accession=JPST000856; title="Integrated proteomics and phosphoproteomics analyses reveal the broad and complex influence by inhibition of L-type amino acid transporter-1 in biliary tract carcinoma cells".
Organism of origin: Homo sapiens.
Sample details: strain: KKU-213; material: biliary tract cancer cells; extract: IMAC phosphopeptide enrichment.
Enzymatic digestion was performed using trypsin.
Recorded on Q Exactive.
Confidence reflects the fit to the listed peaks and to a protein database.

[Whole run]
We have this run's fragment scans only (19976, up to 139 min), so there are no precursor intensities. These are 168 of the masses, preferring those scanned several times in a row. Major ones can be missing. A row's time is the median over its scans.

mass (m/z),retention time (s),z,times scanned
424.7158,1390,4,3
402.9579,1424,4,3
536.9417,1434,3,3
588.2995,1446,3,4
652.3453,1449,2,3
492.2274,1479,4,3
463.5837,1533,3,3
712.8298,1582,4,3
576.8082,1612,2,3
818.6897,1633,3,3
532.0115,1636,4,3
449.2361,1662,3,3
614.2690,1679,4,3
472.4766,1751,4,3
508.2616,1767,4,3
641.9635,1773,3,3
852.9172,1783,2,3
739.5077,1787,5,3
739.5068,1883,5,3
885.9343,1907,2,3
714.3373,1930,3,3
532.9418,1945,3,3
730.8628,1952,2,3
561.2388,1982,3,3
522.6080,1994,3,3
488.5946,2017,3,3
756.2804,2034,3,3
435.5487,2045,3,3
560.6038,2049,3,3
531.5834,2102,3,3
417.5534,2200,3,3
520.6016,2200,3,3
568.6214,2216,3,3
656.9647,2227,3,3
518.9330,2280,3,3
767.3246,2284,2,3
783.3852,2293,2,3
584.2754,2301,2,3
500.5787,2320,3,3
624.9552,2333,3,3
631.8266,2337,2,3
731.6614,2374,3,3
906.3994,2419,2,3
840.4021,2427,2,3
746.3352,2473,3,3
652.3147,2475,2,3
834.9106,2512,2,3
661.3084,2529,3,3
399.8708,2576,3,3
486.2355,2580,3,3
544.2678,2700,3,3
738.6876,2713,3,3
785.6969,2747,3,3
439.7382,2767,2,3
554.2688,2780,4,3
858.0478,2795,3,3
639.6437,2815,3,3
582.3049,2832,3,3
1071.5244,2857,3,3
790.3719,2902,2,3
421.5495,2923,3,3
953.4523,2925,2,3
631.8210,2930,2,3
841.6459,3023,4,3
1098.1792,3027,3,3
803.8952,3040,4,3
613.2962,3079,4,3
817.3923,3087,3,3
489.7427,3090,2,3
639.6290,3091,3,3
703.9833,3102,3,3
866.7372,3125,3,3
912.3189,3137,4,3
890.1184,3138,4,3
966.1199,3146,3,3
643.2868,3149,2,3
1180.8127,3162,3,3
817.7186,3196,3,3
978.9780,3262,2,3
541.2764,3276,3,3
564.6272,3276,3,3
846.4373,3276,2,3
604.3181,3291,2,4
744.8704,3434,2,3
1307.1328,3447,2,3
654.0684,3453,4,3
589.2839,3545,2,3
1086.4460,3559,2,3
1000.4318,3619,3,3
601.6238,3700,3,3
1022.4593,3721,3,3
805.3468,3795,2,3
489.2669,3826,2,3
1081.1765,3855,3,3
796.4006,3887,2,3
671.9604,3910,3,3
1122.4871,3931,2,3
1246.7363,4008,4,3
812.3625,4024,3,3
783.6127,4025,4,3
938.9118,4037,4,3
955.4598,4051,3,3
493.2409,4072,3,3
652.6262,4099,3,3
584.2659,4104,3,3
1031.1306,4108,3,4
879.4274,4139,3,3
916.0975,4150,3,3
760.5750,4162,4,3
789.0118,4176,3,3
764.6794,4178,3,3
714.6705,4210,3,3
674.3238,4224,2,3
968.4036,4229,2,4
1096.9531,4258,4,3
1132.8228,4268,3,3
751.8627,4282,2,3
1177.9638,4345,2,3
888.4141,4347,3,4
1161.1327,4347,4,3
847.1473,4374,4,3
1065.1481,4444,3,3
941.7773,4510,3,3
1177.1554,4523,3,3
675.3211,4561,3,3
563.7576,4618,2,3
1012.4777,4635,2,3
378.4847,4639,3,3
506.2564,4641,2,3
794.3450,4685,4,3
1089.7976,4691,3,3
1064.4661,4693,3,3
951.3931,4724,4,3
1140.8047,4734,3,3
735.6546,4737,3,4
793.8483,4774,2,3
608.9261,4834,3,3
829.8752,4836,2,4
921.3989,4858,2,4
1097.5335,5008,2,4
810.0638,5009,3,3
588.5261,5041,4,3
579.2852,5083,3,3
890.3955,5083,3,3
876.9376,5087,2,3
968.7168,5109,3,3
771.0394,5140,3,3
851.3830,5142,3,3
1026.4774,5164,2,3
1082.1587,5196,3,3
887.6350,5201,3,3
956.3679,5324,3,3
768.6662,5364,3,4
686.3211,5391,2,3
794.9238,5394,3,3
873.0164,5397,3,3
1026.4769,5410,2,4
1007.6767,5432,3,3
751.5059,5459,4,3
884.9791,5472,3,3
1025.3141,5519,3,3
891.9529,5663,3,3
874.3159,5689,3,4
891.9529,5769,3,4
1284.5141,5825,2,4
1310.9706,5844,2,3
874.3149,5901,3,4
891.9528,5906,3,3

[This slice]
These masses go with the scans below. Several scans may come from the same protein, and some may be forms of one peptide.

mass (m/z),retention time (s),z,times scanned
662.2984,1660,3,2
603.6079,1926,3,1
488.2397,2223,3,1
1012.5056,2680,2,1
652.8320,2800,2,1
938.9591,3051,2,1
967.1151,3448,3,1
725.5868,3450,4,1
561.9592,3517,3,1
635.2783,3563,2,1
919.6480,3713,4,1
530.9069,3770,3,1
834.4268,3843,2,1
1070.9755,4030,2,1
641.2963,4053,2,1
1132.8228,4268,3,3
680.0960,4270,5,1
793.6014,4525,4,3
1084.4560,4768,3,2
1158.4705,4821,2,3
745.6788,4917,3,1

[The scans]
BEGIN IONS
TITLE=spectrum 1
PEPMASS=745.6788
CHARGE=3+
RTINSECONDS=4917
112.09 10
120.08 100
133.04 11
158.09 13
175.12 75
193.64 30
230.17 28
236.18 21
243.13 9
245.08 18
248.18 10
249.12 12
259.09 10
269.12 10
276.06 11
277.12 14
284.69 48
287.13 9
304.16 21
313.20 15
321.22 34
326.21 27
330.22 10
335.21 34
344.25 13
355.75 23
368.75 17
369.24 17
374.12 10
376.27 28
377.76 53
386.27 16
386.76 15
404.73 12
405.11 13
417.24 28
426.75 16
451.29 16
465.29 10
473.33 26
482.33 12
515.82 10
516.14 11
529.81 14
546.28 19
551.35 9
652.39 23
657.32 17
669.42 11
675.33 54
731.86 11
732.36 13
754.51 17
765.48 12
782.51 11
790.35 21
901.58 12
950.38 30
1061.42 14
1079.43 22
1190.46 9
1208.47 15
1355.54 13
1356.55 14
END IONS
Interpretation: (tmt)-RLS(ph)TIFEEC(cam)DEELER (prob. 0.95)
Protein: Sickle tail protein homolog (KIAA1217, Q5T5P2)
Matched peaks: 112.09: R-NH3 immonium | 120.08: F immonium | 133.04: C(cam) immonium | 158.09: y1-NH3 | 175.12: y1 | 193.64: b1²⁺ | 230.17: cleaved tag | 243.13: EL internal | 245.08: DE internal | 249.12: FE-CO internal | 259.09: EE internal | 276.06: C(cam)D internal | 277.12: FE internal | 284.69: b3-H3PO4²⁺ | 287.13: y2-NH3 | 304.16: y2 | 335.21: b4-H3PO4²⁺ | 374.12: DEE internal | 386.27: b1 | 405.11: EC(cam)D internal | 417.24: y3 | 465.29: b6-H3PO4²⁺ | 482.33: b2-NH3 | 529.81: b7-H3PO4²⁺ | 546.28: y4 | 657.32: y5-H2O | 669.42: b4-H3PO4 | 675.33: y5 | 731.86: b10-H3PO4²⁺ | 732.36: b10-H3PO4²⁺ M+1 | 782.51: b5-H3PO4 | 790.35: y6 | 950.38: y7 | 1061.42: y8-H2O | 1079.43: y8 | 1190.46: y9-H2O | 1208.47: y9 | 1355.54: y10 | 1356.55: y10 M+1

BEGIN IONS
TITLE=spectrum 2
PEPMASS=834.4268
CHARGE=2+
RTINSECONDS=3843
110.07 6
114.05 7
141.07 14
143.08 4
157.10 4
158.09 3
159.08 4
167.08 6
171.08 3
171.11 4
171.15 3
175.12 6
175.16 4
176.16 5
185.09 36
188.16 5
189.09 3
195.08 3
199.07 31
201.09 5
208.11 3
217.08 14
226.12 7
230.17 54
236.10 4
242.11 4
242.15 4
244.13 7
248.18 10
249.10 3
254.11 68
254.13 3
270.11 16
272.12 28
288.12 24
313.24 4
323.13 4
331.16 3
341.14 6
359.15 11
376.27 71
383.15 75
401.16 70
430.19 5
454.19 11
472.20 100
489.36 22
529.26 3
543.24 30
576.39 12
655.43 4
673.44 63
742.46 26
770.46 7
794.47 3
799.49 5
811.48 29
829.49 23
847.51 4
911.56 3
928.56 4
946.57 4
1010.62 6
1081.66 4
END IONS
Interpretation: (ac)-AASEAAVVSS(ph)PSLK(tmt) (prob. 0.90) or (ac)-AASEAAVVS(ph)SPSLK(tmt) (prob. 0.05)
These differ only in where the modification sits.
Protein: Pseudouridylate synthase TRUB1 (TRUB1, Q8WWH5)
Matched peaks (top candidate): 114.05: b1 | 141.07: AS-H2O internal | 143.08: AA internal | 157.10: a2 | 159.08: AS internal | 167.08: b2-H2O | 171.11: AV internal | 185.09: b2 | 189.09: SE-CO internal | 199.07: SE-H2O internal | 201.09: EA internal | 217.08: SE internal | 230.17: cleaved tag | 242.15: AAV internal | 244.13: a3 | 254.11: b3-H2O | 270.11: ASE-H2O internal | 272.12: b3 | 288.12: ASE internal | 359.15: ASEA internal | 376.27: y1 | 383.15: b4-H2O | 401.16: b4 | 454.19: b5-H2O | 472.20: b5 | 489.36: y2 | 543.24: b6 | 576.39: y3 | 655.43: y4-H2O | 673.44: y4 | 742.46: y5-H3PO4 | 829.49: y6-H3PO4 | 928.56: y7-H3PO4

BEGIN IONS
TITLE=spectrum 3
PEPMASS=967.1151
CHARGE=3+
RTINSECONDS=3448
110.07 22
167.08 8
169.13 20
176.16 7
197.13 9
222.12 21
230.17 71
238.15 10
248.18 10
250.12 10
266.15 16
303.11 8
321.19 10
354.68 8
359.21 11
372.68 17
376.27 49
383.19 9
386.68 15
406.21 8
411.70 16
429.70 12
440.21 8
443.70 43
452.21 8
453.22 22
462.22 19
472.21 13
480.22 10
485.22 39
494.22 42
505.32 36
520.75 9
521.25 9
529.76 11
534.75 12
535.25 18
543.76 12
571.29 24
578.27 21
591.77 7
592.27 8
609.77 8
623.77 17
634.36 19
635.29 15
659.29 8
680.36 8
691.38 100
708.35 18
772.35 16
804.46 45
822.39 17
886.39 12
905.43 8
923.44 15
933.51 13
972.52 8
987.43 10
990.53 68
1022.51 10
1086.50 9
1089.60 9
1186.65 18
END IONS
Interpretation: (tmt)-EM(ox)EHNTVC(cam)AAGTS(ph)PVGEIGEEK(tmt) (prob. 0.85) or (tmt)-EM(ox)EHNTVC(cam)AAGT(ph)SPVGEIGEEK(tmt) (prob. 0.15)
These differ only in where the modification sits.
Protein: Protein SON (SON, P18583)
Matched peaks (top candidate): 110.07: H immonium | 169.13: PV-CO internal | 197.13: PV internal | 230.17: cleaved tag | 303.11: C(cam)AA internal | 359.21: b1 | 376.27: y1 | 383.19: PVGE internal | 386.68: b4²⁺ | 443.70: b5²⁺ | 485.22: b6-H2O²⁺ | 494.22: b6²⁺ | 505.32: y2 | 534.75: b7-H2O²⁺ | 543.76: b7²⁺ | 571.29: b3-CH4SO | 623.77: b8²⁺ | 634.36: y3 | 635.29: b3 | 659.29: b9²⁺ | 691.38: y4 | 708.35: b4-CH4SO | 772.35: b4 | 804.46: y5 | 822.39: b5-CH4SO | 886.39: b5 | 923.44: b6-CH4SO | 933.51: y6 | 972.52: y7-H2O | 987.43: b6 | 990.53: y7 | 1022.51: b7-CH4SO | 1086.50: b7 | 1089.60: y8 | 1186.65: y9

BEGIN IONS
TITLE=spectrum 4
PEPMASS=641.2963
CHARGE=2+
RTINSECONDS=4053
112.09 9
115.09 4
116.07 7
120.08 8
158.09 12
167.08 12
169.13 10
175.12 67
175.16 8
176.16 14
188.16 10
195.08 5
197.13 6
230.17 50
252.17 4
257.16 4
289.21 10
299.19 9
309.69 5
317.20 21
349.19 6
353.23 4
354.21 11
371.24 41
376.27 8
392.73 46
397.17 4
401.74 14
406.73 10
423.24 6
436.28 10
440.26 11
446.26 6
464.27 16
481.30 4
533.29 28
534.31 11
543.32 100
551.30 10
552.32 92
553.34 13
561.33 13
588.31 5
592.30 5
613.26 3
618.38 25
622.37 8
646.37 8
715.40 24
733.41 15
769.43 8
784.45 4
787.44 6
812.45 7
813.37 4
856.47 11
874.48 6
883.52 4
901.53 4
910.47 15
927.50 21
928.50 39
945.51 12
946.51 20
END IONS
Interpretation: (tmt)-SFS(ph)IS(ph)PVR (prob. 0.65) or (tmt)-S(ph)FSIS(ph)PVR (prob. 0.30)
These differ only in where the modification sits.
Protein: Protein SON (SON, P18583)
Matched peaks (top candidate): 112.09: R-NH3 immonium | 120.08: F immonium | 158.09: y1-NH3 | 175.12: y1 | 230.17: cleaved tag | 257.16: y2-NH3 | 289.21: a1 | 317.20: b1 | 353.23: y3-H2O | 354.21: y3-NH3 | 371.24: y3 | 436.28: a2 | 440.26: y4-H3PO4 | 446.26: b2-H2O | 464.27: b2 | 533.29: b3-H3PO4 | 553.34: y5-H3PO4 | 592.30: prec-H3PO4²⁺ | 613.26: b3-H2O | 646.37: b4-H3PO4 | 813.37: b5-H3PO4

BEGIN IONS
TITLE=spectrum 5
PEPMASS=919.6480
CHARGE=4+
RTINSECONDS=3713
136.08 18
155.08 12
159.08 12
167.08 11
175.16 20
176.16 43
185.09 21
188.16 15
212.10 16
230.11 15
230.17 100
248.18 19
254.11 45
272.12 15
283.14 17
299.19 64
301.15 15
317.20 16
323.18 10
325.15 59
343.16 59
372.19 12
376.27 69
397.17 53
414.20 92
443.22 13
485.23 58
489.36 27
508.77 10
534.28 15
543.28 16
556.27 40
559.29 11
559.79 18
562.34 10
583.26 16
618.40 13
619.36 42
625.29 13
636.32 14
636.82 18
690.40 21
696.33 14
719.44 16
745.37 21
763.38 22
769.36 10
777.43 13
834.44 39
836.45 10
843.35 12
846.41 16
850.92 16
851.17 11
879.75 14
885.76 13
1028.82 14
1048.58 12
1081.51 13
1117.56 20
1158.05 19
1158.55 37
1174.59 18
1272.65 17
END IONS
Interpretation: (tmt)-S(ph)PGYEPRS(ph)PGYES(ph)ESSRYESQNTELK(tmt) (prob. 0.20) or (tmt)-S(ph)PGYEPRS(ph)PGYESES(ph)SRYESQNTELK(tmt) (prob. 0.15) or (tmt)-S(ph)PGYEPRS(ph)PGYESESS(ph)RYESQNTELK(tmt) (prob. 0.15) or (tmt)-S(ph)PGYEPRS(ph)PGY(ph)ESESSRYESQNTELK(tmt) (prob. 0.05) or another sequence or form (prob. 0.45)
These differ only in where the modification sits.
Protein: Zinc finger protein 768 (ZNF768, Q9H5H4), if the peptide is right
Matched peaks (top candidate): 136.08: Y immonium | 230.17: cleaved tag | 376.27: y1 | 397.17: b1 | 489.36: y2 | 583.26: b8-H3PO4²⁺ | 618.40: y3 | 719.44: y4 | 745.37: b5-H3PO4 | 843.35: b5 | 1048.58: y7 | 1158.05: y18-H3PO4²⁺ | 1158.55: y18-H3PO4²⁺ M+1

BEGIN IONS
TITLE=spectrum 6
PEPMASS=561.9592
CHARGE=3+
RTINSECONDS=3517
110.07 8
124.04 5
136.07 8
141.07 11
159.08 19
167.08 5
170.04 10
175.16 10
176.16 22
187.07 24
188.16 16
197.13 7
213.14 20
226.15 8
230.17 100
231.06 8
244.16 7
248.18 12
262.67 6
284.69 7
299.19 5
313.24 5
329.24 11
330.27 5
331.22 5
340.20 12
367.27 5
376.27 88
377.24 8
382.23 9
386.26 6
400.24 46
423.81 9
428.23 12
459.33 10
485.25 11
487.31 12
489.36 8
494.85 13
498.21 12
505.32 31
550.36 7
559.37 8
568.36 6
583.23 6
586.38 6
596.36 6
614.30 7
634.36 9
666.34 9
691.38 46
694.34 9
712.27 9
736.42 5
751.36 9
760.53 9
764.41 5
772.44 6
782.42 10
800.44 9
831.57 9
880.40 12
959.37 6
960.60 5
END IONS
Relative to scan 3, this peptide measures about 1215.47 Da lighter. Recurring here: that scan's y1, y2, y3 and y4.
Interpretation: (tmt)-TS(ph)PVGEIGEEK(tmt) (prob. 0.99)
Protein: Protein SON (SON, P18583)
Matched peaks: 230.17: cleaved tag | 244.16: y2-H2O²⁺ | 331.22: b1 | 376.27: y1 | 400.24: b2-H3PO4 | 487.31: y2-H2O | 498.21: b2 | 505.32: y2 | 596.36: b4-H3PO4 | 634.36: y3 | 666.34: a4 | 691.38: y4 | 694.34: b4 | 751.36: b5 | 782.42: b6-H3PO4 | 880.40: b6

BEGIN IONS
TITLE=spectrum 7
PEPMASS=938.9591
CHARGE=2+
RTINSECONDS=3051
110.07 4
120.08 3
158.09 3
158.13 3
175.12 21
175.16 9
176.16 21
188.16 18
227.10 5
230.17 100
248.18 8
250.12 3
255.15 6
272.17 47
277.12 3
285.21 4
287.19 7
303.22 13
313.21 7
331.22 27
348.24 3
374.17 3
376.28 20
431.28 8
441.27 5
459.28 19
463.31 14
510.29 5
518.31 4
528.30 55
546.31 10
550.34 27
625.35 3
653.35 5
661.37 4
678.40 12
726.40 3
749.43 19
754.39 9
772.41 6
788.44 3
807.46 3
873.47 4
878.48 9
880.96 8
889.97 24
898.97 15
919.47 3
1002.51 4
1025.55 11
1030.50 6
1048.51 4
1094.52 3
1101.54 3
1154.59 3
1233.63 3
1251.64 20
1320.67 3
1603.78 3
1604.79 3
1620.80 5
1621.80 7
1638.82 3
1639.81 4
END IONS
Interpretation: (tmt)-TQS(ph)PEFEAQSSK(tmt) (prob. 0.99)
Protein: Zinc finger protein 768 (ZNF768, Q9H5H4)
Matched peaks: 120.08: F immonium | 227.10: PE internal | 230.17: cleaved tag | 277.12: EF internal | 303.22: a1 | 331.22: b1 | 374.17: PEF internal | 376.28: y1 | 431.28: a2 | 441.27: b2-H2O | 459.28: b2 | 463.31: y2 | 528.30: b3-H3PO4 | 550.34: y3 | 625.35: b4-H3PO4 | 661.37: y4-NH3 | 678.40: y4 | 749.43: y5 | 754.39: b5-H3PO4 | 878.48: y6 | 889.97: prec-H3PO4²⁺ | 1025.55: y7 | 1030.50: b7-H3PO4 | 1101.54: b8-H3PO4 | 1154.59: y8 | 1233.63: y9-H2O | 1251.64: y9 | 1320.67: y10-H3PO4

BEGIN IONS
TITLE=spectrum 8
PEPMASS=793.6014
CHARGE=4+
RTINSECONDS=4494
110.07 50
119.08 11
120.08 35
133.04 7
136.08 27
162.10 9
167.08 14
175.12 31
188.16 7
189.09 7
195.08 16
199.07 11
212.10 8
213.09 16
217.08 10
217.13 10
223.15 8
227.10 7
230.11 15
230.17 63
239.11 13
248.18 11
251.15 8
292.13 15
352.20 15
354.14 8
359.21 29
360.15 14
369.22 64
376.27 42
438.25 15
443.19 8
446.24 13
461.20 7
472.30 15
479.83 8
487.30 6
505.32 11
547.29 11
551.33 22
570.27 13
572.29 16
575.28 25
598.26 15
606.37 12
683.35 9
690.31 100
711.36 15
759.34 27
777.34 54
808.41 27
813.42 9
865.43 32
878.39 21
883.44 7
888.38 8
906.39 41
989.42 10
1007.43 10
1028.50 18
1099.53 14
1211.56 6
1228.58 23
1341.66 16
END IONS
Interpretation: (tmt)-ESEDSETQPFDTHLEAYGPC(cam)LS(ph)PPR (prob. 0.99)
Protein: Mediator of DNA damage checkpoint protein 1 (MDC1, Q14676)
Matched peaks: 110.07: H immonium | 120.08: F immonium | 133.04: C(cam) immonium | 136.08: Y immonium | 175.12: y1 | 189.09: SE-CO internal | 199.07: SE-H2O internal | 212.10: TQ-H2O internal | 217.08: SE internal | 223.15: HL-CO internal | 230.11: TQ internal | 230.17: cleaved tag | 239.11: TH internal | 251.15: HL internal | 352.20: y3-NH3 | 354.14: DTH internal | 359.21: b1 | 360.15: PFD internal | 369.22: y3 | 438.25: y4-H3PO4 | 446.24: b2 | 461.20: PFDT internal | 547.29: a3 | 551.33: y5-H3PO4 | 575.28: b3 | 598.26: y15³⁺ | 690.31: b4 | 711.36: y6-H3PO4 | 759.34: b5-H2O | 777.34: b5 | 808.41: y7-H3PO4 | 865.43: y8-H3PO4 | 878.39: a6 | 888.38: b6-H2O | 906.39: b6 | 989.42: b7-H2O | 1007.43: b7 | 1028.50: y9-H3PO4 | 1099.53: y10-H3PO4 | 1228.58: y11-H3PO4 | 1341.66: y12-H3PO4

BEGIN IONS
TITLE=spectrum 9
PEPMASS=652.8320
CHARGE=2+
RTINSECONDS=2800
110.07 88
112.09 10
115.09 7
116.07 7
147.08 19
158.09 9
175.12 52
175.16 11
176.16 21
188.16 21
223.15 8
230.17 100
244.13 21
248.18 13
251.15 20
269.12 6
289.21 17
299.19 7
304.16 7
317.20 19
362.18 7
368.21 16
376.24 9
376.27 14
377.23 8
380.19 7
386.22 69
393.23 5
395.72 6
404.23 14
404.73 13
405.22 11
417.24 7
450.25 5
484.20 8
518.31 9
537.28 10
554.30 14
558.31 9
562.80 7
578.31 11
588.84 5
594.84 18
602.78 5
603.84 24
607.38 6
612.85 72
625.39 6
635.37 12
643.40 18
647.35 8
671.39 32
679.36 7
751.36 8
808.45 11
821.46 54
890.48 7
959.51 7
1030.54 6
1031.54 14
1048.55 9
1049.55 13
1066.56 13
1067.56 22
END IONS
Interpretation: (tmt)-SS(ph)PGIHLER (prob. 0.99)
Protein: Mediator of DNA damage checkpoint protein 1 (MDC1, Q14676)
Matched peaks: 110.07: H immonium | 112.09: R-NH3 immonium | 158.09: y1-NH3 | 175.12: y1 | 230.17: cleaved tag | 289.21: a1 | 304.16: y2 | 317.20: b1 | 362.18: HLE-H2O internal | 380.19: HLE internal | 386.22: b2-H3PO4 | 395.72: b6-H3PO4²⁺ | 405.22: PGIH internal | 417.24: y3 | 484.20: b2 | 518.31: PGIHL internal | 537.28: y4-NH3 | 554.30: y4 | 603.84: prec-H3PO4²⁺ | 647.35: PGIHLE internal | 751.36: b5 | 821.46: y7 | 890.48: y8-H3PO4

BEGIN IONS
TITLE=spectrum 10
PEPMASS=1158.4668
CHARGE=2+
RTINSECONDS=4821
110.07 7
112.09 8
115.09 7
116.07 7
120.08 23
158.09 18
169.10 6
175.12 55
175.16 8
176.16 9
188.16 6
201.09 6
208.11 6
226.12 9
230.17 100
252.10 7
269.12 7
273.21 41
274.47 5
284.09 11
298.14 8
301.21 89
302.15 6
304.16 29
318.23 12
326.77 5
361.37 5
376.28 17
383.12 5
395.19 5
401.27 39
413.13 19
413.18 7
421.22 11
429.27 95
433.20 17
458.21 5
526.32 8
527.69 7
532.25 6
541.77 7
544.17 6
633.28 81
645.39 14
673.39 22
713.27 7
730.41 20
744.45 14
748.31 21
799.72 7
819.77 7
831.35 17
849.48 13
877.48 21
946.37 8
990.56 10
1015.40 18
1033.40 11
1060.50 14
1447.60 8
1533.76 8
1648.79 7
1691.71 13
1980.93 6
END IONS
Interpretation: (tmt)-AQPFGFIDS(ph)DT(ph)DAEEER (prob. 0.99)
Protein: Mediator of DNA damage checkpoint protein 1 (MDC1, Q14676)
Matched peaks: 112.09: R-NH3 immonium | 120.08: F immonium | 158.09: y1-NH3 | 175.12: y1 | 201.09: AE internal | 226.12: QP internal | 230.17: cleaved tag | 273.21: a1 | 301.21: b1 | 302.15: PFG internal | 304.16: y2 | 401.27: a2 | 429.27: b2 | 433.20: y3 | 526.32: b3 | 633.28: y5 | 645.39: a4 | 673.39: b4 | 730.41: b5 | 748.31: y6 | 831.35: y7-H3PO4 | 849.48: a6 | 877.48: b6 | 946.37: y8-H3PO4 | 990.56: b7

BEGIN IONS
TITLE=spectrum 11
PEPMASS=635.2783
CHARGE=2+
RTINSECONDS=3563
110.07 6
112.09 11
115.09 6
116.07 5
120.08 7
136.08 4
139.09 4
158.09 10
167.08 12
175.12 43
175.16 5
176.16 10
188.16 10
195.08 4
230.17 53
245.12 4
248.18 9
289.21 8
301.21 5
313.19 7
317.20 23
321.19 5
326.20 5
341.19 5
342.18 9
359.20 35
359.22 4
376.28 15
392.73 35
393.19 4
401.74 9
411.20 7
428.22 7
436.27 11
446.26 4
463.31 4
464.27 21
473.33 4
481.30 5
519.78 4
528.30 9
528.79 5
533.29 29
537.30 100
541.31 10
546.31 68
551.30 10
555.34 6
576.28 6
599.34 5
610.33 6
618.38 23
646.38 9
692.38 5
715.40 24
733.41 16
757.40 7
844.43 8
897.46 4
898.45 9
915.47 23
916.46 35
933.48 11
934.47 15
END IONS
Interpretation: (tmt)-SFS(ph)IS(ph)PSR (prob. 0.98)
Protein: Protein SON (SON, P18583)
Matched peaks: 112.09: R-NH3 immonium | 120.08: F immonium | 158.09: y1-NH3 | 175.12: y1 | 230.17: cleaved tag | 245.12: y2-NH3 | 289.21: a1 | 317.20: b1 | 341.19: y3-H2O | 342.18: y3-NH3 | 359.20: y3 | 428.22: y4-H3PO4 | 436.27: a2 | 446.26: b2-H2O | 464.27: b2 | 533.29: b3-H3PO4 | 541.31: y5-H3PO4 | 646.38: b4-H3PO4

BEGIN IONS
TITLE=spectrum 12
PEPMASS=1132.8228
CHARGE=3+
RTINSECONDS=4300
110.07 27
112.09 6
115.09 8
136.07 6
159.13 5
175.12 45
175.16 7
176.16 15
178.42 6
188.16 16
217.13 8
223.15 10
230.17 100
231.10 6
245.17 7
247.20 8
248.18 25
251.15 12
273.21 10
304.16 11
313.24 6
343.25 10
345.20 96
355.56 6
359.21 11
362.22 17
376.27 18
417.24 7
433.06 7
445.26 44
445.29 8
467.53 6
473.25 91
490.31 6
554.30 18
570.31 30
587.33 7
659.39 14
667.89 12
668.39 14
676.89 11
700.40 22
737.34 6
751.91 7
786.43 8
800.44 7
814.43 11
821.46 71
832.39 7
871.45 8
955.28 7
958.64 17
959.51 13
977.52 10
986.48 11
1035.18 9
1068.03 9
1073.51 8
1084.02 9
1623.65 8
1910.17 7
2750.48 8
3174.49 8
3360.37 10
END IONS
Compared with scan 9, the neutral mass is about 2091.80 Da heavier. Shared peaks include that scan's y1, y2, y3, y4 and y7.
Interpretation: (tmt)-DQPPFGDS(ph)DDS(ph)VEADK(tmt)SS(ph)PGIHLER (prob. 0.90) or (tmt)-DQPPFGDS(ph)DDS(ph)VEADK(tmt)S(ph)SPGIHLER (prob. 0.10)
These differ only in where the modification sits.
Protein: Mediator of DNA damage checkpoint protein 1 (MDC1, Q14676)
Matched peaks (top candidate): 110.07: H immonium | 112.09: R-NH3 immonium | 175.12: y1 | 223.15: IH-CO internal | 230.17: cleaved tag | 251.15: IH internal | 304.16: y2 | 345.20: b1 | 417.24: y3 | 445.26: a2 | 473.25: b2 | 554.30: y4 | 570.31: b3 | 667.89: y10-H3PO4²⁺ | 668.39: y10-H3PO4²⁺ M+1 | 786.43: a5 | 814.43: b5 | 821.46: y7 | 871.45: b6 | 977.52: y9-H3PO4 | 986.48: b7

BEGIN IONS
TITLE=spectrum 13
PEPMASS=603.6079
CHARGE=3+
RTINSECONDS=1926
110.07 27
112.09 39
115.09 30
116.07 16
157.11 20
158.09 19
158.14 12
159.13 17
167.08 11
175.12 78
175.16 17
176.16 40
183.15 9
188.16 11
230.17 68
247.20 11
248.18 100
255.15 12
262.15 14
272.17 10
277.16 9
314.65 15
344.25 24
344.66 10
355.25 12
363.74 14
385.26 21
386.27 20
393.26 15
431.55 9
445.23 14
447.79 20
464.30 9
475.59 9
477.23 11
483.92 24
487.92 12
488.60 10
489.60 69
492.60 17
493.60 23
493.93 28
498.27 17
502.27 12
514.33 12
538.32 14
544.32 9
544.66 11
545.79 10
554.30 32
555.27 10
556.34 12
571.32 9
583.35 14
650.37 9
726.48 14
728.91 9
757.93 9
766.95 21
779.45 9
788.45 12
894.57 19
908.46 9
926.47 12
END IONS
Interpretation: not identified

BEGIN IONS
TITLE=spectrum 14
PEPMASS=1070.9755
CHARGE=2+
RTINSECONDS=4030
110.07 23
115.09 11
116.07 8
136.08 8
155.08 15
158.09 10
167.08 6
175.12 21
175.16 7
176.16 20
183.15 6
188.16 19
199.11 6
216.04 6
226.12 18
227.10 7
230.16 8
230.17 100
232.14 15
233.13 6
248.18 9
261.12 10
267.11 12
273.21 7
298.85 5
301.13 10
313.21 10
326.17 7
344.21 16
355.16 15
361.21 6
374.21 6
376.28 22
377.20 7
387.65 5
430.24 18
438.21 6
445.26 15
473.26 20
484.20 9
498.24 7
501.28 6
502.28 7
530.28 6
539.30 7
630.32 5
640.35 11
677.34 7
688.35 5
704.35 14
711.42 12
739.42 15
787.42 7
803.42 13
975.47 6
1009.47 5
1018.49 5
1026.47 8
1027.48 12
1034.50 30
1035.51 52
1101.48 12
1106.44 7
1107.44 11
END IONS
Interpretation: (tmt)-NEGFY(ph)ADPYLYHEGR as its M+1 isotope (prob. 0.85) or another sequence or form (prob. 0.15)
Protein: Sickle tail protein homolog (KIAA1217, Q5T5P2)
Matched peaks: 110.07: H immonium | 136.08: Y immonium | 158.09: y1-NH3 | 175.12: y1 | 216.04: Y(ph) immonium | 230.17: cleaved tag | 232.14: y2 | 344.21: b1 | 374.21: PYL internal | 445.26: a2 | 473.26: b2 | 498.24: y4 | 502.28: a3 | 530.28: b3 | 677.34: b4 | 1034.50: y8 | 1035.51: y8 M+1 | 1106.44: b7 | 1107.44: b7 M+1

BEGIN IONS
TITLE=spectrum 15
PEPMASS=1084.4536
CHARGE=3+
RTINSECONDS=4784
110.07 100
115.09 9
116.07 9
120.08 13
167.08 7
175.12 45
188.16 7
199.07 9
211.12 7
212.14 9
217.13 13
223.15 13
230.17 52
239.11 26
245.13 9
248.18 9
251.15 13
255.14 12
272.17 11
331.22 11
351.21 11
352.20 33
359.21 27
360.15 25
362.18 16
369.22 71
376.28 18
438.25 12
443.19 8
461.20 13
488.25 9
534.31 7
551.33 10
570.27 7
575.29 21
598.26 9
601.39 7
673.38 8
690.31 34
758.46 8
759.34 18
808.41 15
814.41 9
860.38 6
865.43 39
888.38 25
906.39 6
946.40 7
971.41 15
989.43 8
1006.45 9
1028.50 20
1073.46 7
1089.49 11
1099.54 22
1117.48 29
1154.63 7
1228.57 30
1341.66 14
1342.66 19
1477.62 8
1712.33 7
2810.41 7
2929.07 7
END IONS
Relative to scan 8, the neutral mass is about 79.96 Da heavier. Recurring here: that scan's b1, b3, b4, y1 and y3.
Interpretation: (tmt)-ESEDS(ph)ETQPFDTHLEAYGPC(cam)LS(ph)PPR (prob. 0.90)
Protein: Mediator of DNA damage checkpoint protein 1 (MDC1, Q14676)
Matched peaks: 110.07: H immonium | 120.08: F immonium | 175.12: y1 | 211.12: TH-CO internal | 217.13: PF-CO internal | 223.15: HL-CO internal | 230.17: cleaved tag | 239.11: TH internal | 245.13: PF internal | 251.15: HL internal | 255.14: y2-NH3 | 272.17: y2 | 331.22: a1 | 351.21: y3-H2O | 352.20: y3-NH3 | 359.21: b1 | 360.15: PFD internal | 369.22: y3 | 438.25: y4-H3PO4 | 461.20: PFDT internal | 551.33: y5-H3PO4 | 575.29: b3 | 598.26: PFDTH internal | 690.31: b4 | 759.34: b5-H3PO4 | 808.41: y7-H3PO4 | 865.43: y8-H3PO4 | 888.38: b6-H3PO4 | 906.39: y7 | 989.43: b7-H3PO4 | 1028.50: y9-H3PO4 | 1099.54: y10-H3PO4 | 1117.48: b8-H3PO4 | 1228.57: y11-H3PO4 | 1341.66: y12-H3PO4 | 1342.66: y12-H3PO4 M+1

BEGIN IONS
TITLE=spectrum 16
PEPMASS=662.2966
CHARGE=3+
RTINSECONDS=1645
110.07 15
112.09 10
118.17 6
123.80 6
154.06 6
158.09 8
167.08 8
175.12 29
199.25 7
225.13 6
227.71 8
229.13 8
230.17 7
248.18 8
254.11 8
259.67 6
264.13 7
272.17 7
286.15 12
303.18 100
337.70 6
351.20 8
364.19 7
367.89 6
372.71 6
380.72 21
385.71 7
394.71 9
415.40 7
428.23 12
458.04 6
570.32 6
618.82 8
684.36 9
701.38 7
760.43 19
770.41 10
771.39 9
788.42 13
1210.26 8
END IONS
Interpretation: (tmt)-GFY(ph)TNS(ph)RRSSHQR (prob. 0.10) or (tmt)-GFY(ph)TNSRRS(ph)SHQR (prob. 0.10) or (tmt)-GFY(ph)T(ph)NSRRSSHQR (prob. 0.10) or another sequence or form (prob. 0.70)
These differ only in where the modification sits.
Protein: Zinc finger protein 221 (ZNF221, Q9UK13), if the peptide is right
Matched peaks (top candidate): 110.07: H immonium | 112.09: R-NH3 immonium | 158.09: y1-NH3 | 175.12: y1 | 230.17: cleaved tag | 264.13: y4²⁺ | 286.15: y2-NH3 | 303.18: y2 | 385.71: y6²⁺ | 770.41: y6

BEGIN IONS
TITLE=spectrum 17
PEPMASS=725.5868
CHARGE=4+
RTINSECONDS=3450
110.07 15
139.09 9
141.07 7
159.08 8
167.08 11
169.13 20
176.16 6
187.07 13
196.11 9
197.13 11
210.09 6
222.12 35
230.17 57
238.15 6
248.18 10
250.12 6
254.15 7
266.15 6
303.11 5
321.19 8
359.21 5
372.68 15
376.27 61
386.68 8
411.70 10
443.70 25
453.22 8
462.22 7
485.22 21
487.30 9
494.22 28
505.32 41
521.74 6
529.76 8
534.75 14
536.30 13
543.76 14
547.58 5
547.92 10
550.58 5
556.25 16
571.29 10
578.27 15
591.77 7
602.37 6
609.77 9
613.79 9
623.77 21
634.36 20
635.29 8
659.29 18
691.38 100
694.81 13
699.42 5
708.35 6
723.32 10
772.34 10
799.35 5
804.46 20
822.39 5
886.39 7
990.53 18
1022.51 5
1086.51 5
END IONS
Same neutral mass as scan 3, at another charge and at about the same time. Shared peaks include scan 3's b8²⁺, b9²⁺, y1, y2, y3, y4, y5 and y7.
Interpretation: (tmt)-EM(ox)EHNTVC(cam)AAGTS(ph)PVGEIGEEK(tmt) (prob. 0.85) or (tmt)-EM(ox)EHNTVC(cam)AAGT(ph)SPVGEIGEEK(tmt) (prob. 0.10)
These differ only in where the modification sits.
Protein: Protein SON (SON, P18583)
Matched peaks (top candidate): 110.07: H immonium | 141.07: GT-H2O internal | 159.08: GT internal | 169.13: PV-CO internal | 187.07: GE internal | 197.13: PV internal | 230.17: cleaved tag | 254.15: PVG internal | 303.11: C(cam)AA internal | 359.21: b1 | 376.27: y1 | 386.68: b4²⁺ | 443.70: b5²⁺ | 485.22: b6-H2O²⁺ | 487.30: y2-H2O | 494.22: b6²⁺ | 505.32: y2 | 534.75: b7-H2O²⁺ | 543.76: b7²⁺ | 571.29: b3-CH4SO | 623.77: b8²⁺ | 634.36: y3 | 635.29: b3 | 659.29: b9²⁺ | 691.38: y4 | 694.81: b10²⁺ | 708.35: b4-CH4SO | 723.32: b11²⁺ | 772.34: b4 | 804.46: y5 | 822.39: b5-CH4SO | 886.39: b5 | 990.53: y7 | 1022.51: b7-CH4SO | 1086.51: b7

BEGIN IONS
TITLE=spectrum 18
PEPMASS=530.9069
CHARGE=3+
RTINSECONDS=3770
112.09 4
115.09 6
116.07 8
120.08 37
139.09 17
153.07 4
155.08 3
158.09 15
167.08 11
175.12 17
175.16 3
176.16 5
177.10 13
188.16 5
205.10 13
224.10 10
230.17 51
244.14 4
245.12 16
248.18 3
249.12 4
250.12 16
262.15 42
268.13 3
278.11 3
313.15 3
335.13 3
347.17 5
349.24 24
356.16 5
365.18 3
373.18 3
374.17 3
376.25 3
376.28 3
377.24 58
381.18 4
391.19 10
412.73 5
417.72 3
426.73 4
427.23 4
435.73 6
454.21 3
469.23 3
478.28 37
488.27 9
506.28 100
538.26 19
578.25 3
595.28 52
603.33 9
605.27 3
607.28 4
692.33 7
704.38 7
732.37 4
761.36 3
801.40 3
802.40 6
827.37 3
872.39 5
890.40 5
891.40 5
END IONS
Interpretation: (tmt)-FEPES(ph)PGFESR (prob. 0.99)
Protein: Zinc finger protein 768 (ZNF768, Q9H5H4)
Matched peaks: 112.09: R-NH3 immonium | 120.08: F immonium | 155.08: PG internal | 158.09: y1-NH3 | 175.12: y1 | 177.10: GF-CO internal | 205.10: GF internal | 230.17: cleaved tag | 244.14: y2-H2O | 245.12: y2-NH3 | 262.15: y2 | 349.24: a1 | 373.18: y3-H2O | 374.17: y3-NH3 | 377.24: b1 | 381.18: y7-H3PO4²⁺ | 391.19: y3 | 478.28: a2 | 488.27: b2-H2O | 506.28: b2 | 538.26: y4 | 578.25: y5-NH3 | 595.28: y5 | 603.33: b3 | 692.33: y6 | 704.38: a4 | 732.37: b4 | 761.36: y7-H3PO4 | 801.40: b5-H3PO4 | 890.40: y8-H3PO4 | 891.40: y8-H3PO4 M+1

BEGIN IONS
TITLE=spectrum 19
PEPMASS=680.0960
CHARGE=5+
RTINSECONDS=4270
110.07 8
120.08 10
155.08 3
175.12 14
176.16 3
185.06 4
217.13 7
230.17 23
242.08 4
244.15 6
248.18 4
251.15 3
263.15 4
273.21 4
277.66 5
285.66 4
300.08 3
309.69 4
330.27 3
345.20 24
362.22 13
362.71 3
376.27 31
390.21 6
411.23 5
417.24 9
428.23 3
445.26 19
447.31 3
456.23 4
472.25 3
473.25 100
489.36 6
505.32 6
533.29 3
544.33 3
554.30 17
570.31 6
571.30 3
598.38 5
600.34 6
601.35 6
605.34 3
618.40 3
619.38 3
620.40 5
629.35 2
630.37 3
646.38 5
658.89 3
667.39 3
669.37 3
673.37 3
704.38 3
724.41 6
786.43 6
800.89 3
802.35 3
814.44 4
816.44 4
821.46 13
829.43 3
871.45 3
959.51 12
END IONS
Interpretation: (tmt)-DQPPFGDS(ph)DDSVEADK(tmt)S(ph)S(ph)PGIHLER (prob. 0.40) or (tmt)-DQPPFGDSDDS(ph)VEADK(tmt)S(ph)S(ph)PGIHLER (prob. 0.25) or (tmt)-DQPPFGDS(ph)DDS(ph)VEADK(tmt)SS(ph)PGIHLER (prob. 0.25)
These differ only in where the modification sits.
Protein: Mediator of DNA damage checkpoint protein 1 (MDC1, Q14676)
Matched peaks (top candidate): 110.07: H immonium | 120.08: F immonium | 155.08: PG internal | 175.12: y1 | 230.17: cleaved tag | 251.15: IH internal | 277.66: y4²⁺ | 345.20: b1 | 362.71: y6²⁺ | 411.23: y7²⁺ | 417.24: y3 | 445.26: a2 | 456.23: b2-NH3 | 473.25: b2 | 544.33: ADK(tmt) internal | 554.30: y4 | 570.31: b3 | 667.39: y5 | 673.37: EADK(tmt) internal | 724.41: y6 | 786.43: a5 | 814.44: b5 | 821.46: y7 | 871.45: b6

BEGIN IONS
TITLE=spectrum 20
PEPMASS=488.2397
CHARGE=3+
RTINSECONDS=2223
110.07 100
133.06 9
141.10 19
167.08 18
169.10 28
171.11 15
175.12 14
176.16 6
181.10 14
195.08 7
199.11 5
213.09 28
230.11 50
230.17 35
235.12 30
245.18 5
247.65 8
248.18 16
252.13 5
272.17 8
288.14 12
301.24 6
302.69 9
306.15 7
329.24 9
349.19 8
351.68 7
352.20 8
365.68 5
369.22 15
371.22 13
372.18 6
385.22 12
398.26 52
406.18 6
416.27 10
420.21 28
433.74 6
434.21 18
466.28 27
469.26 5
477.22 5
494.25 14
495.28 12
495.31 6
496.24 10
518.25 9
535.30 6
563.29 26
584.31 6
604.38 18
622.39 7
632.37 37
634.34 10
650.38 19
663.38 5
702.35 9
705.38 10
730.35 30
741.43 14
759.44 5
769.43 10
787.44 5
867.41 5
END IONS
Interpretation: (tmt)-VS(ph)PHHPAPTPN (prob. 0.99)
Protein: Runt-related transcription factor 1 (RUNX1, Q01196)
Matched peaks: 110.07: H immonium | 133.06: y1 | 141.10: PA-CO internal | 169.10: PA internal | 171.11: PT-CO internal | 181.10: PT-H2O internal | 199.11: PT internal | 213.09: y2-NH3 | 230.11: y2 | 230.17: cleaved tag | 235.12: PH internal | 301.24: a1 | 306.15: HPA internal | 329.24: b1 | 365.68: b4²⁺ | 372.18: PHH internal | 385.22: b5-H3PO4²⁺ | 398.26: b2-H3PO4 | 433.74: b6-H3PO4²⁺ | 434.21: b5²⁺ | 469.26: b7-H3PO4²⁺ | 495.31: b3-H3PO4 | 496.24: b2 | 518.25: b7²⁺ | 632.37: b4-H3PO4 | 702.35: a4 | 730.35: b4 | 769.43: b5-H3PO4 | 867.41: b5

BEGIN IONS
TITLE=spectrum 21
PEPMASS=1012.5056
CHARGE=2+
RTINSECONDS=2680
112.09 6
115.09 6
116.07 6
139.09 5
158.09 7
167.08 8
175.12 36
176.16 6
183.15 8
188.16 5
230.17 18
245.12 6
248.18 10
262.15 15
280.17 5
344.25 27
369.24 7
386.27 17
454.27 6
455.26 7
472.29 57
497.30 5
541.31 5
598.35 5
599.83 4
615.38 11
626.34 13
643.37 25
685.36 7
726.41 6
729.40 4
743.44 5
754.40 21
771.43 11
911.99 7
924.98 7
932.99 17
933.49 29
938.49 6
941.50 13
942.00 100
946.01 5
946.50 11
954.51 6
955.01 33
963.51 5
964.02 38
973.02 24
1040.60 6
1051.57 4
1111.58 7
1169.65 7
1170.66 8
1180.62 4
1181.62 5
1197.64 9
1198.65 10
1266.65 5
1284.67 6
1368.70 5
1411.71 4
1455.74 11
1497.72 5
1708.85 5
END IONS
Interpretation: (tmt)-RQEQPSIESTS(ph)PISR (prob. 0.99)
Protein: Sickle tail protein homolog (KIAA1217, Q5T5P2)
Matched peaks: 112.09: R-NH3 immonium | 158.09: y1-NH3 | 175.12: y1 | 230.17: cleaved tag | 245.12: y2-NH3 | 262.15: y2 | 386.27: b1 | 454.27: y4-H2O | 455.26: y4-NH3 | 472.29: y4 | 497.30: b2-NH3 | 541.31: y5-H3PO4 | 615.38: a3 | 626.34: b3-NH3 | 643.37: b3 | 743.44: a4 | 754.40: b4-NH3 | 771.43: b4 | 938.49: b6-NH3 | 963.51: prec-H3PO4²⁺ | 1051.57: b7-NH3 | 1169.65: a8 | 1170.66: a8 M+1 | 1180.62: b8-NH3 | 1181.62: b8-NH3 M+1 | 1197.64: b8 | 1198.65: b8 M+1 | 1266.65: b9-H2O | 1284.67: b9 | 1368.70: b10-NH3

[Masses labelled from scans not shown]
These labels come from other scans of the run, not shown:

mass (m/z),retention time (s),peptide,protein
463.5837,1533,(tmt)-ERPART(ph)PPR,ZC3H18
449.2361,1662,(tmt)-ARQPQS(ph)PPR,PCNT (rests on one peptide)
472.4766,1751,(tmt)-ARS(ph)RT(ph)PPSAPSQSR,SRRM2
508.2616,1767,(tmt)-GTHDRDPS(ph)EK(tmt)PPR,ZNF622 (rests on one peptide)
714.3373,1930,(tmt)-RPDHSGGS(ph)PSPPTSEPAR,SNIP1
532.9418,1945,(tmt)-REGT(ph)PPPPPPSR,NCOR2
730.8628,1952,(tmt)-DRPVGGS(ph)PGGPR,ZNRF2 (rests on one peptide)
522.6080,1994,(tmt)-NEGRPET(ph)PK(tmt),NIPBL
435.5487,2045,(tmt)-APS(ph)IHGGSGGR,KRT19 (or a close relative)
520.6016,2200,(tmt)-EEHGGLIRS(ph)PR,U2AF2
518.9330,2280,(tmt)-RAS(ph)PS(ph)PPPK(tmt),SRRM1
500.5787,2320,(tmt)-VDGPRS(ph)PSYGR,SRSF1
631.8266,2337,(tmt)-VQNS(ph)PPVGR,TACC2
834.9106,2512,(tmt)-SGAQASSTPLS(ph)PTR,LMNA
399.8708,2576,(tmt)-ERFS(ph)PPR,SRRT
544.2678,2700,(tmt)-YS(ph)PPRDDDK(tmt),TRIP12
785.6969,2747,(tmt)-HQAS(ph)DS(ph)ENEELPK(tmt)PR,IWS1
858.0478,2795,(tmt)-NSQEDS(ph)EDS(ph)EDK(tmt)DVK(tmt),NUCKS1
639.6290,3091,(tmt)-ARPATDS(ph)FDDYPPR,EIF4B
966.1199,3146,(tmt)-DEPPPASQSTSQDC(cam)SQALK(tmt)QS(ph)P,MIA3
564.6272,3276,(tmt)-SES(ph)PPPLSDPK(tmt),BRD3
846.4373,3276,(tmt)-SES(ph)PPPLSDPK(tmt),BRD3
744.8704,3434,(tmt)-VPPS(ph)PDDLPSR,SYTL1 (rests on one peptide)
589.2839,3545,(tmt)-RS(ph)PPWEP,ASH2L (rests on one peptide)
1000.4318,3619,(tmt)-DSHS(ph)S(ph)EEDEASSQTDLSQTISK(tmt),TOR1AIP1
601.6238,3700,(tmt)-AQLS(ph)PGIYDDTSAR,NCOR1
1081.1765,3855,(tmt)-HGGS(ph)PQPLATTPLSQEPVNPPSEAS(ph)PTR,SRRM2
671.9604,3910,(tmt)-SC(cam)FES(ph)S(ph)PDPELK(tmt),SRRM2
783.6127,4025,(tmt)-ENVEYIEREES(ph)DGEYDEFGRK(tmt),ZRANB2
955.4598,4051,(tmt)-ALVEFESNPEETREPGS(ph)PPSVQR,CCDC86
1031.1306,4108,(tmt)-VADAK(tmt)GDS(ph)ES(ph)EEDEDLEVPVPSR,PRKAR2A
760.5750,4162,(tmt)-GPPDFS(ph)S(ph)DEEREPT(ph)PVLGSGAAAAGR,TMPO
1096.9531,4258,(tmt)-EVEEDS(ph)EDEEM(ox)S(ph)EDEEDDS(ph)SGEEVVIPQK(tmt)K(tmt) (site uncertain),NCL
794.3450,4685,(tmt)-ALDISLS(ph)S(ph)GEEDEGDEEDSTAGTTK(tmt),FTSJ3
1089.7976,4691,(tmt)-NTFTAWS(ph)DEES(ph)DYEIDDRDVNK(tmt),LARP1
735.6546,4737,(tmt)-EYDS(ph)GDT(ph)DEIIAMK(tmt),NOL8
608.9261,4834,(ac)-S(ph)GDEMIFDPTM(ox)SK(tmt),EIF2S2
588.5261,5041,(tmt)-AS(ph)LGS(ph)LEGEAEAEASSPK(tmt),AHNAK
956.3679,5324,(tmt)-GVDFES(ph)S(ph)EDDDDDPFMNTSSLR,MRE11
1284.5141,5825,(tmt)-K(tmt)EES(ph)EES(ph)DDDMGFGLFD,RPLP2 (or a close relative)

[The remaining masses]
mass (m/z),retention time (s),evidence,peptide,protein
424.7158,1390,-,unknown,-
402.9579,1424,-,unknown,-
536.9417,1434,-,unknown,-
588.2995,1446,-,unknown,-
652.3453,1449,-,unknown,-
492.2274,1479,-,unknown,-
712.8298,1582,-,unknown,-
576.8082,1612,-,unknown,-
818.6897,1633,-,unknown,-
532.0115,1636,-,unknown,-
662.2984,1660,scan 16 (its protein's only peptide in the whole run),(tmt)-GFY(ph)TNS(ph)RRSSHQR (only a guess),"ZNF221, if the peptide is right (rests on one peptide)"
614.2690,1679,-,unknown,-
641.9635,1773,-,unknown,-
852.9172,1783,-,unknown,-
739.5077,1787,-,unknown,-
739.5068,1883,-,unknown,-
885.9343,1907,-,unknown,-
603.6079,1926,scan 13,unknown,-
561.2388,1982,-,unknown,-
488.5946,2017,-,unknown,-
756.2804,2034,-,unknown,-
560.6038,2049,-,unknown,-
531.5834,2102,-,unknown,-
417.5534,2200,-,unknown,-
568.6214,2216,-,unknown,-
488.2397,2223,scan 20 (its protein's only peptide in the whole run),(tmt)-VS(ph)PHHPAPTPN,RUNX1 (rests on one peptide)
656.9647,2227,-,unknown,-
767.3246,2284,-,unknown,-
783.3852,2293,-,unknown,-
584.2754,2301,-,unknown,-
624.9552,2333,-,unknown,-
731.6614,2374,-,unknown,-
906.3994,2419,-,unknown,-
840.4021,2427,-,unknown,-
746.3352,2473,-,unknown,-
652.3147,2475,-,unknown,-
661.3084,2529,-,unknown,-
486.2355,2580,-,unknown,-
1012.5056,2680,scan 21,(tmt)-RQEQPSIESTS(ph)PISR,KIAA1217
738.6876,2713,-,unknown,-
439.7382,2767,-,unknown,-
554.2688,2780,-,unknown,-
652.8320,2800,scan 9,(tmt)-SS(ph)PGIHLER,MDC1
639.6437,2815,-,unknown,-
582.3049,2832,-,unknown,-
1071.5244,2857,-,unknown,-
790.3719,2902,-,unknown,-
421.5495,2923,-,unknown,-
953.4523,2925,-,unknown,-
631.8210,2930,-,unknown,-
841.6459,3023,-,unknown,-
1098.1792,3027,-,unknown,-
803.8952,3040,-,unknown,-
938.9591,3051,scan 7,(tmt)-TQS(ph)PEFEAQSSK(tmt),ZNF768
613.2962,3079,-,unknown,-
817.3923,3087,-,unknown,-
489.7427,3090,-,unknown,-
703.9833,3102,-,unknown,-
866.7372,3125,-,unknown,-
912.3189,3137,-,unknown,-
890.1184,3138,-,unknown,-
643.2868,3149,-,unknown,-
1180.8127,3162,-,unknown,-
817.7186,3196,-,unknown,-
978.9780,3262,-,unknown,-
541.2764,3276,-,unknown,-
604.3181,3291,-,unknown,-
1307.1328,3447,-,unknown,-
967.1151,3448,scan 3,(tmt)-EM(ox)EHNTVC(cam)AAGTS(ph)PVGEIGEEK(tmt) (site uncertain),SON
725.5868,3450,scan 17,(tmt)-EM(ox)EHNTVC(cam)AAGTS(ph)PVGEIGEEK(tmt) (site uncertain),SON
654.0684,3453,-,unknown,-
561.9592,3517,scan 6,(tmt)-TS(ph)PVGEIGEEK(tmt),SON
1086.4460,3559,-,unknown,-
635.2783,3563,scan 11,(tmt)-SFS(ph)IS(ph)PSR,SON
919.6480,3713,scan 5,(tmt)-S(ph)PGYEPRS(ph)PGYES(ph)ESSRYESQNTELK(tmt) (only a guess),"ZNF768, if the peptide is right"
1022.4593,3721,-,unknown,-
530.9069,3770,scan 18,(tmt)-FEPES(ph)PGFESR,ZNF768
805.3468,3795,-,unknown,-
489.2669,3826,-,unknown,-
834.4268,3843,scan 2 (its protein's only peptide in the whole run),(ac)-AASEAAVVSS(ph)PSLK(tmt) (site uncertain),TRUB1 (rests on one peptide)
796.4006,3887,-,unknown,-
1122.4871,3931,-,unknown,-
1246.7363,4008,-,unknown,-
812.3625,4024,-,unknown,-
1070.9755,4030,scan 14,(tmt)-NEGFY(ph)ADPYLYHEGR as its M+1 isotope,KIAA1217
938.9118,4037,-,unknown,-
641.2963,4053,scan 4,(tmt)-SFS(ph)IS(ph)PVR (site uncertain),SON
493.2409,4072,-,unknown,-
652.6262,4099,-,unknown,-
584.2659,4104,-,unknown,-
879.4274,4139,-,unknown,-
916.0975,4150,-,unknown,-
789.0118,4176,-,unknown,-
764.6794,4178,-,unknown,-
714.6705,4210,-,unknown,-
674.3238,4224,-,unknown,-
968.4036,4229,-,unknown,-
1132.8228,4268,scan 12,(tmt)-DQPPFGDS(ph)DDS(ph)VEADK(tmt)SS(ph)PGIHLER (site uncertain),MDC1
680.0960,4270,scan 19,(tmt)-DQPPFGDS(ph)DDSVEADK(tmt)S(ph)S(ph)PGIHLER (site uncertain),MDC1
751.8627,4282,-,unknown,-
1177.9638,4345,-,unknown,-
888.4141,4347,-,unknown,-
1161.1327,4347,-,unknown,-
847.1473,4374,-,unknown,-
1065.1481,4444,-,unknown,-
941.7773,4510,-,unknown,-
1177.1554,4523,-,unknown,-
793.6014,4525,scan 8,(tmt)-ESEDSETQPFDTHLEAYGPC(cam)LS(ph)PPR,MDC1
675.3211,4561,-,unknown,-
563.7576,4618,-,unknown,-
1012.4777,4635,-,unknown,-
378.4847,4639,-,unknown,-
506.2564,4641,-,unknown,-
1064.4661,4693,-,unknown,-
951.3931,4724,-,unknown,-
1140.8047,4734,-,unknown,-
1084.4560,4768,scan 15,(tmt)-ESEDS(ph)ETQPFDTHLEAYGPC(cam)LS(ph)PPR,MDC1
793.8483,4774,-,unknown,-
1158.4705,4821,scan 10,(tmt)-AQPFGFIDS(ph)DT(ph)DAEEER,MDC1
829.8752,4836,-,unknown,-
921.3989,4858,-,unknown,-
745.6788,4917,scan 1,(tmt)-RLS(ph)TIFEEC(cam)DEELER,KIAA1217
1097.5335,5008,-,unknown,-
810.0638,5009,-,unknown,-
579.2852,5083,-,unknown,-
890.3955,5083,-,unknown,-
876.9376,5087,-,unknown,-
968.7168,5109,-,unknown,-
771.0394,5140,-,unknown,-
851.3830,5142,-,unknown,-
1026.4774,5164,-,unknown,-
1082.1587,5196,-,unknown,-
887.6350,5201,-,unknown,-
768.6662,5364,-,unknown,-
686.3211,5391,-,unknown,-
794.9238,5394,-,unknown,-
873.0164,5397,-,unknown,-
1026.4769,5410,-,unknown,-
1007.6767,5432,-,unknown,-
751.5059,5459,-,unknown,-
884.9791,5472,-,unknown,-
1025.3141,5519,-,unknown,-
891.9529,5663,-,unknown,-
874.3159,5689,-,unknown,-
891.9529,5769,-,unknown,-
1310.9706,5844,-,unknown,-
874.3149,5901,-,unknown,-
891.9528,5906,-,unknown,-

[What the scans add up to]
- Scans 1, 14 and 21: 3 peptides of Sickle tail protein homolog (KIAA1217, Q5T5P2). These scans cover residues 389-403, 1459-1473 and 1640-1654 of its 1943 residues.
- Scans 3, 4, 6, 11 and 17: 4 peptides of Protein SON (SON, P18583). These scans cover residues 1544-1565, 1948-1955 and 2009-2016 of its 2426 residues.
- Scans 7 and 18: 2 peptides of Zinc finger protein 768 (ZNF768, Q9H5H4). These scans cover residues 79-89 and 158-169 of its 540 residues. Scan 5 may belong here too.
- Scans 8, 9, 10, 12, 15 and 19: 4 peptides of Mediator of DNA damage checkpoint protein 1 (MDC1, Q14676). These scans cover residues 321-337, 488-512 and 759-783 of its 2089 residues.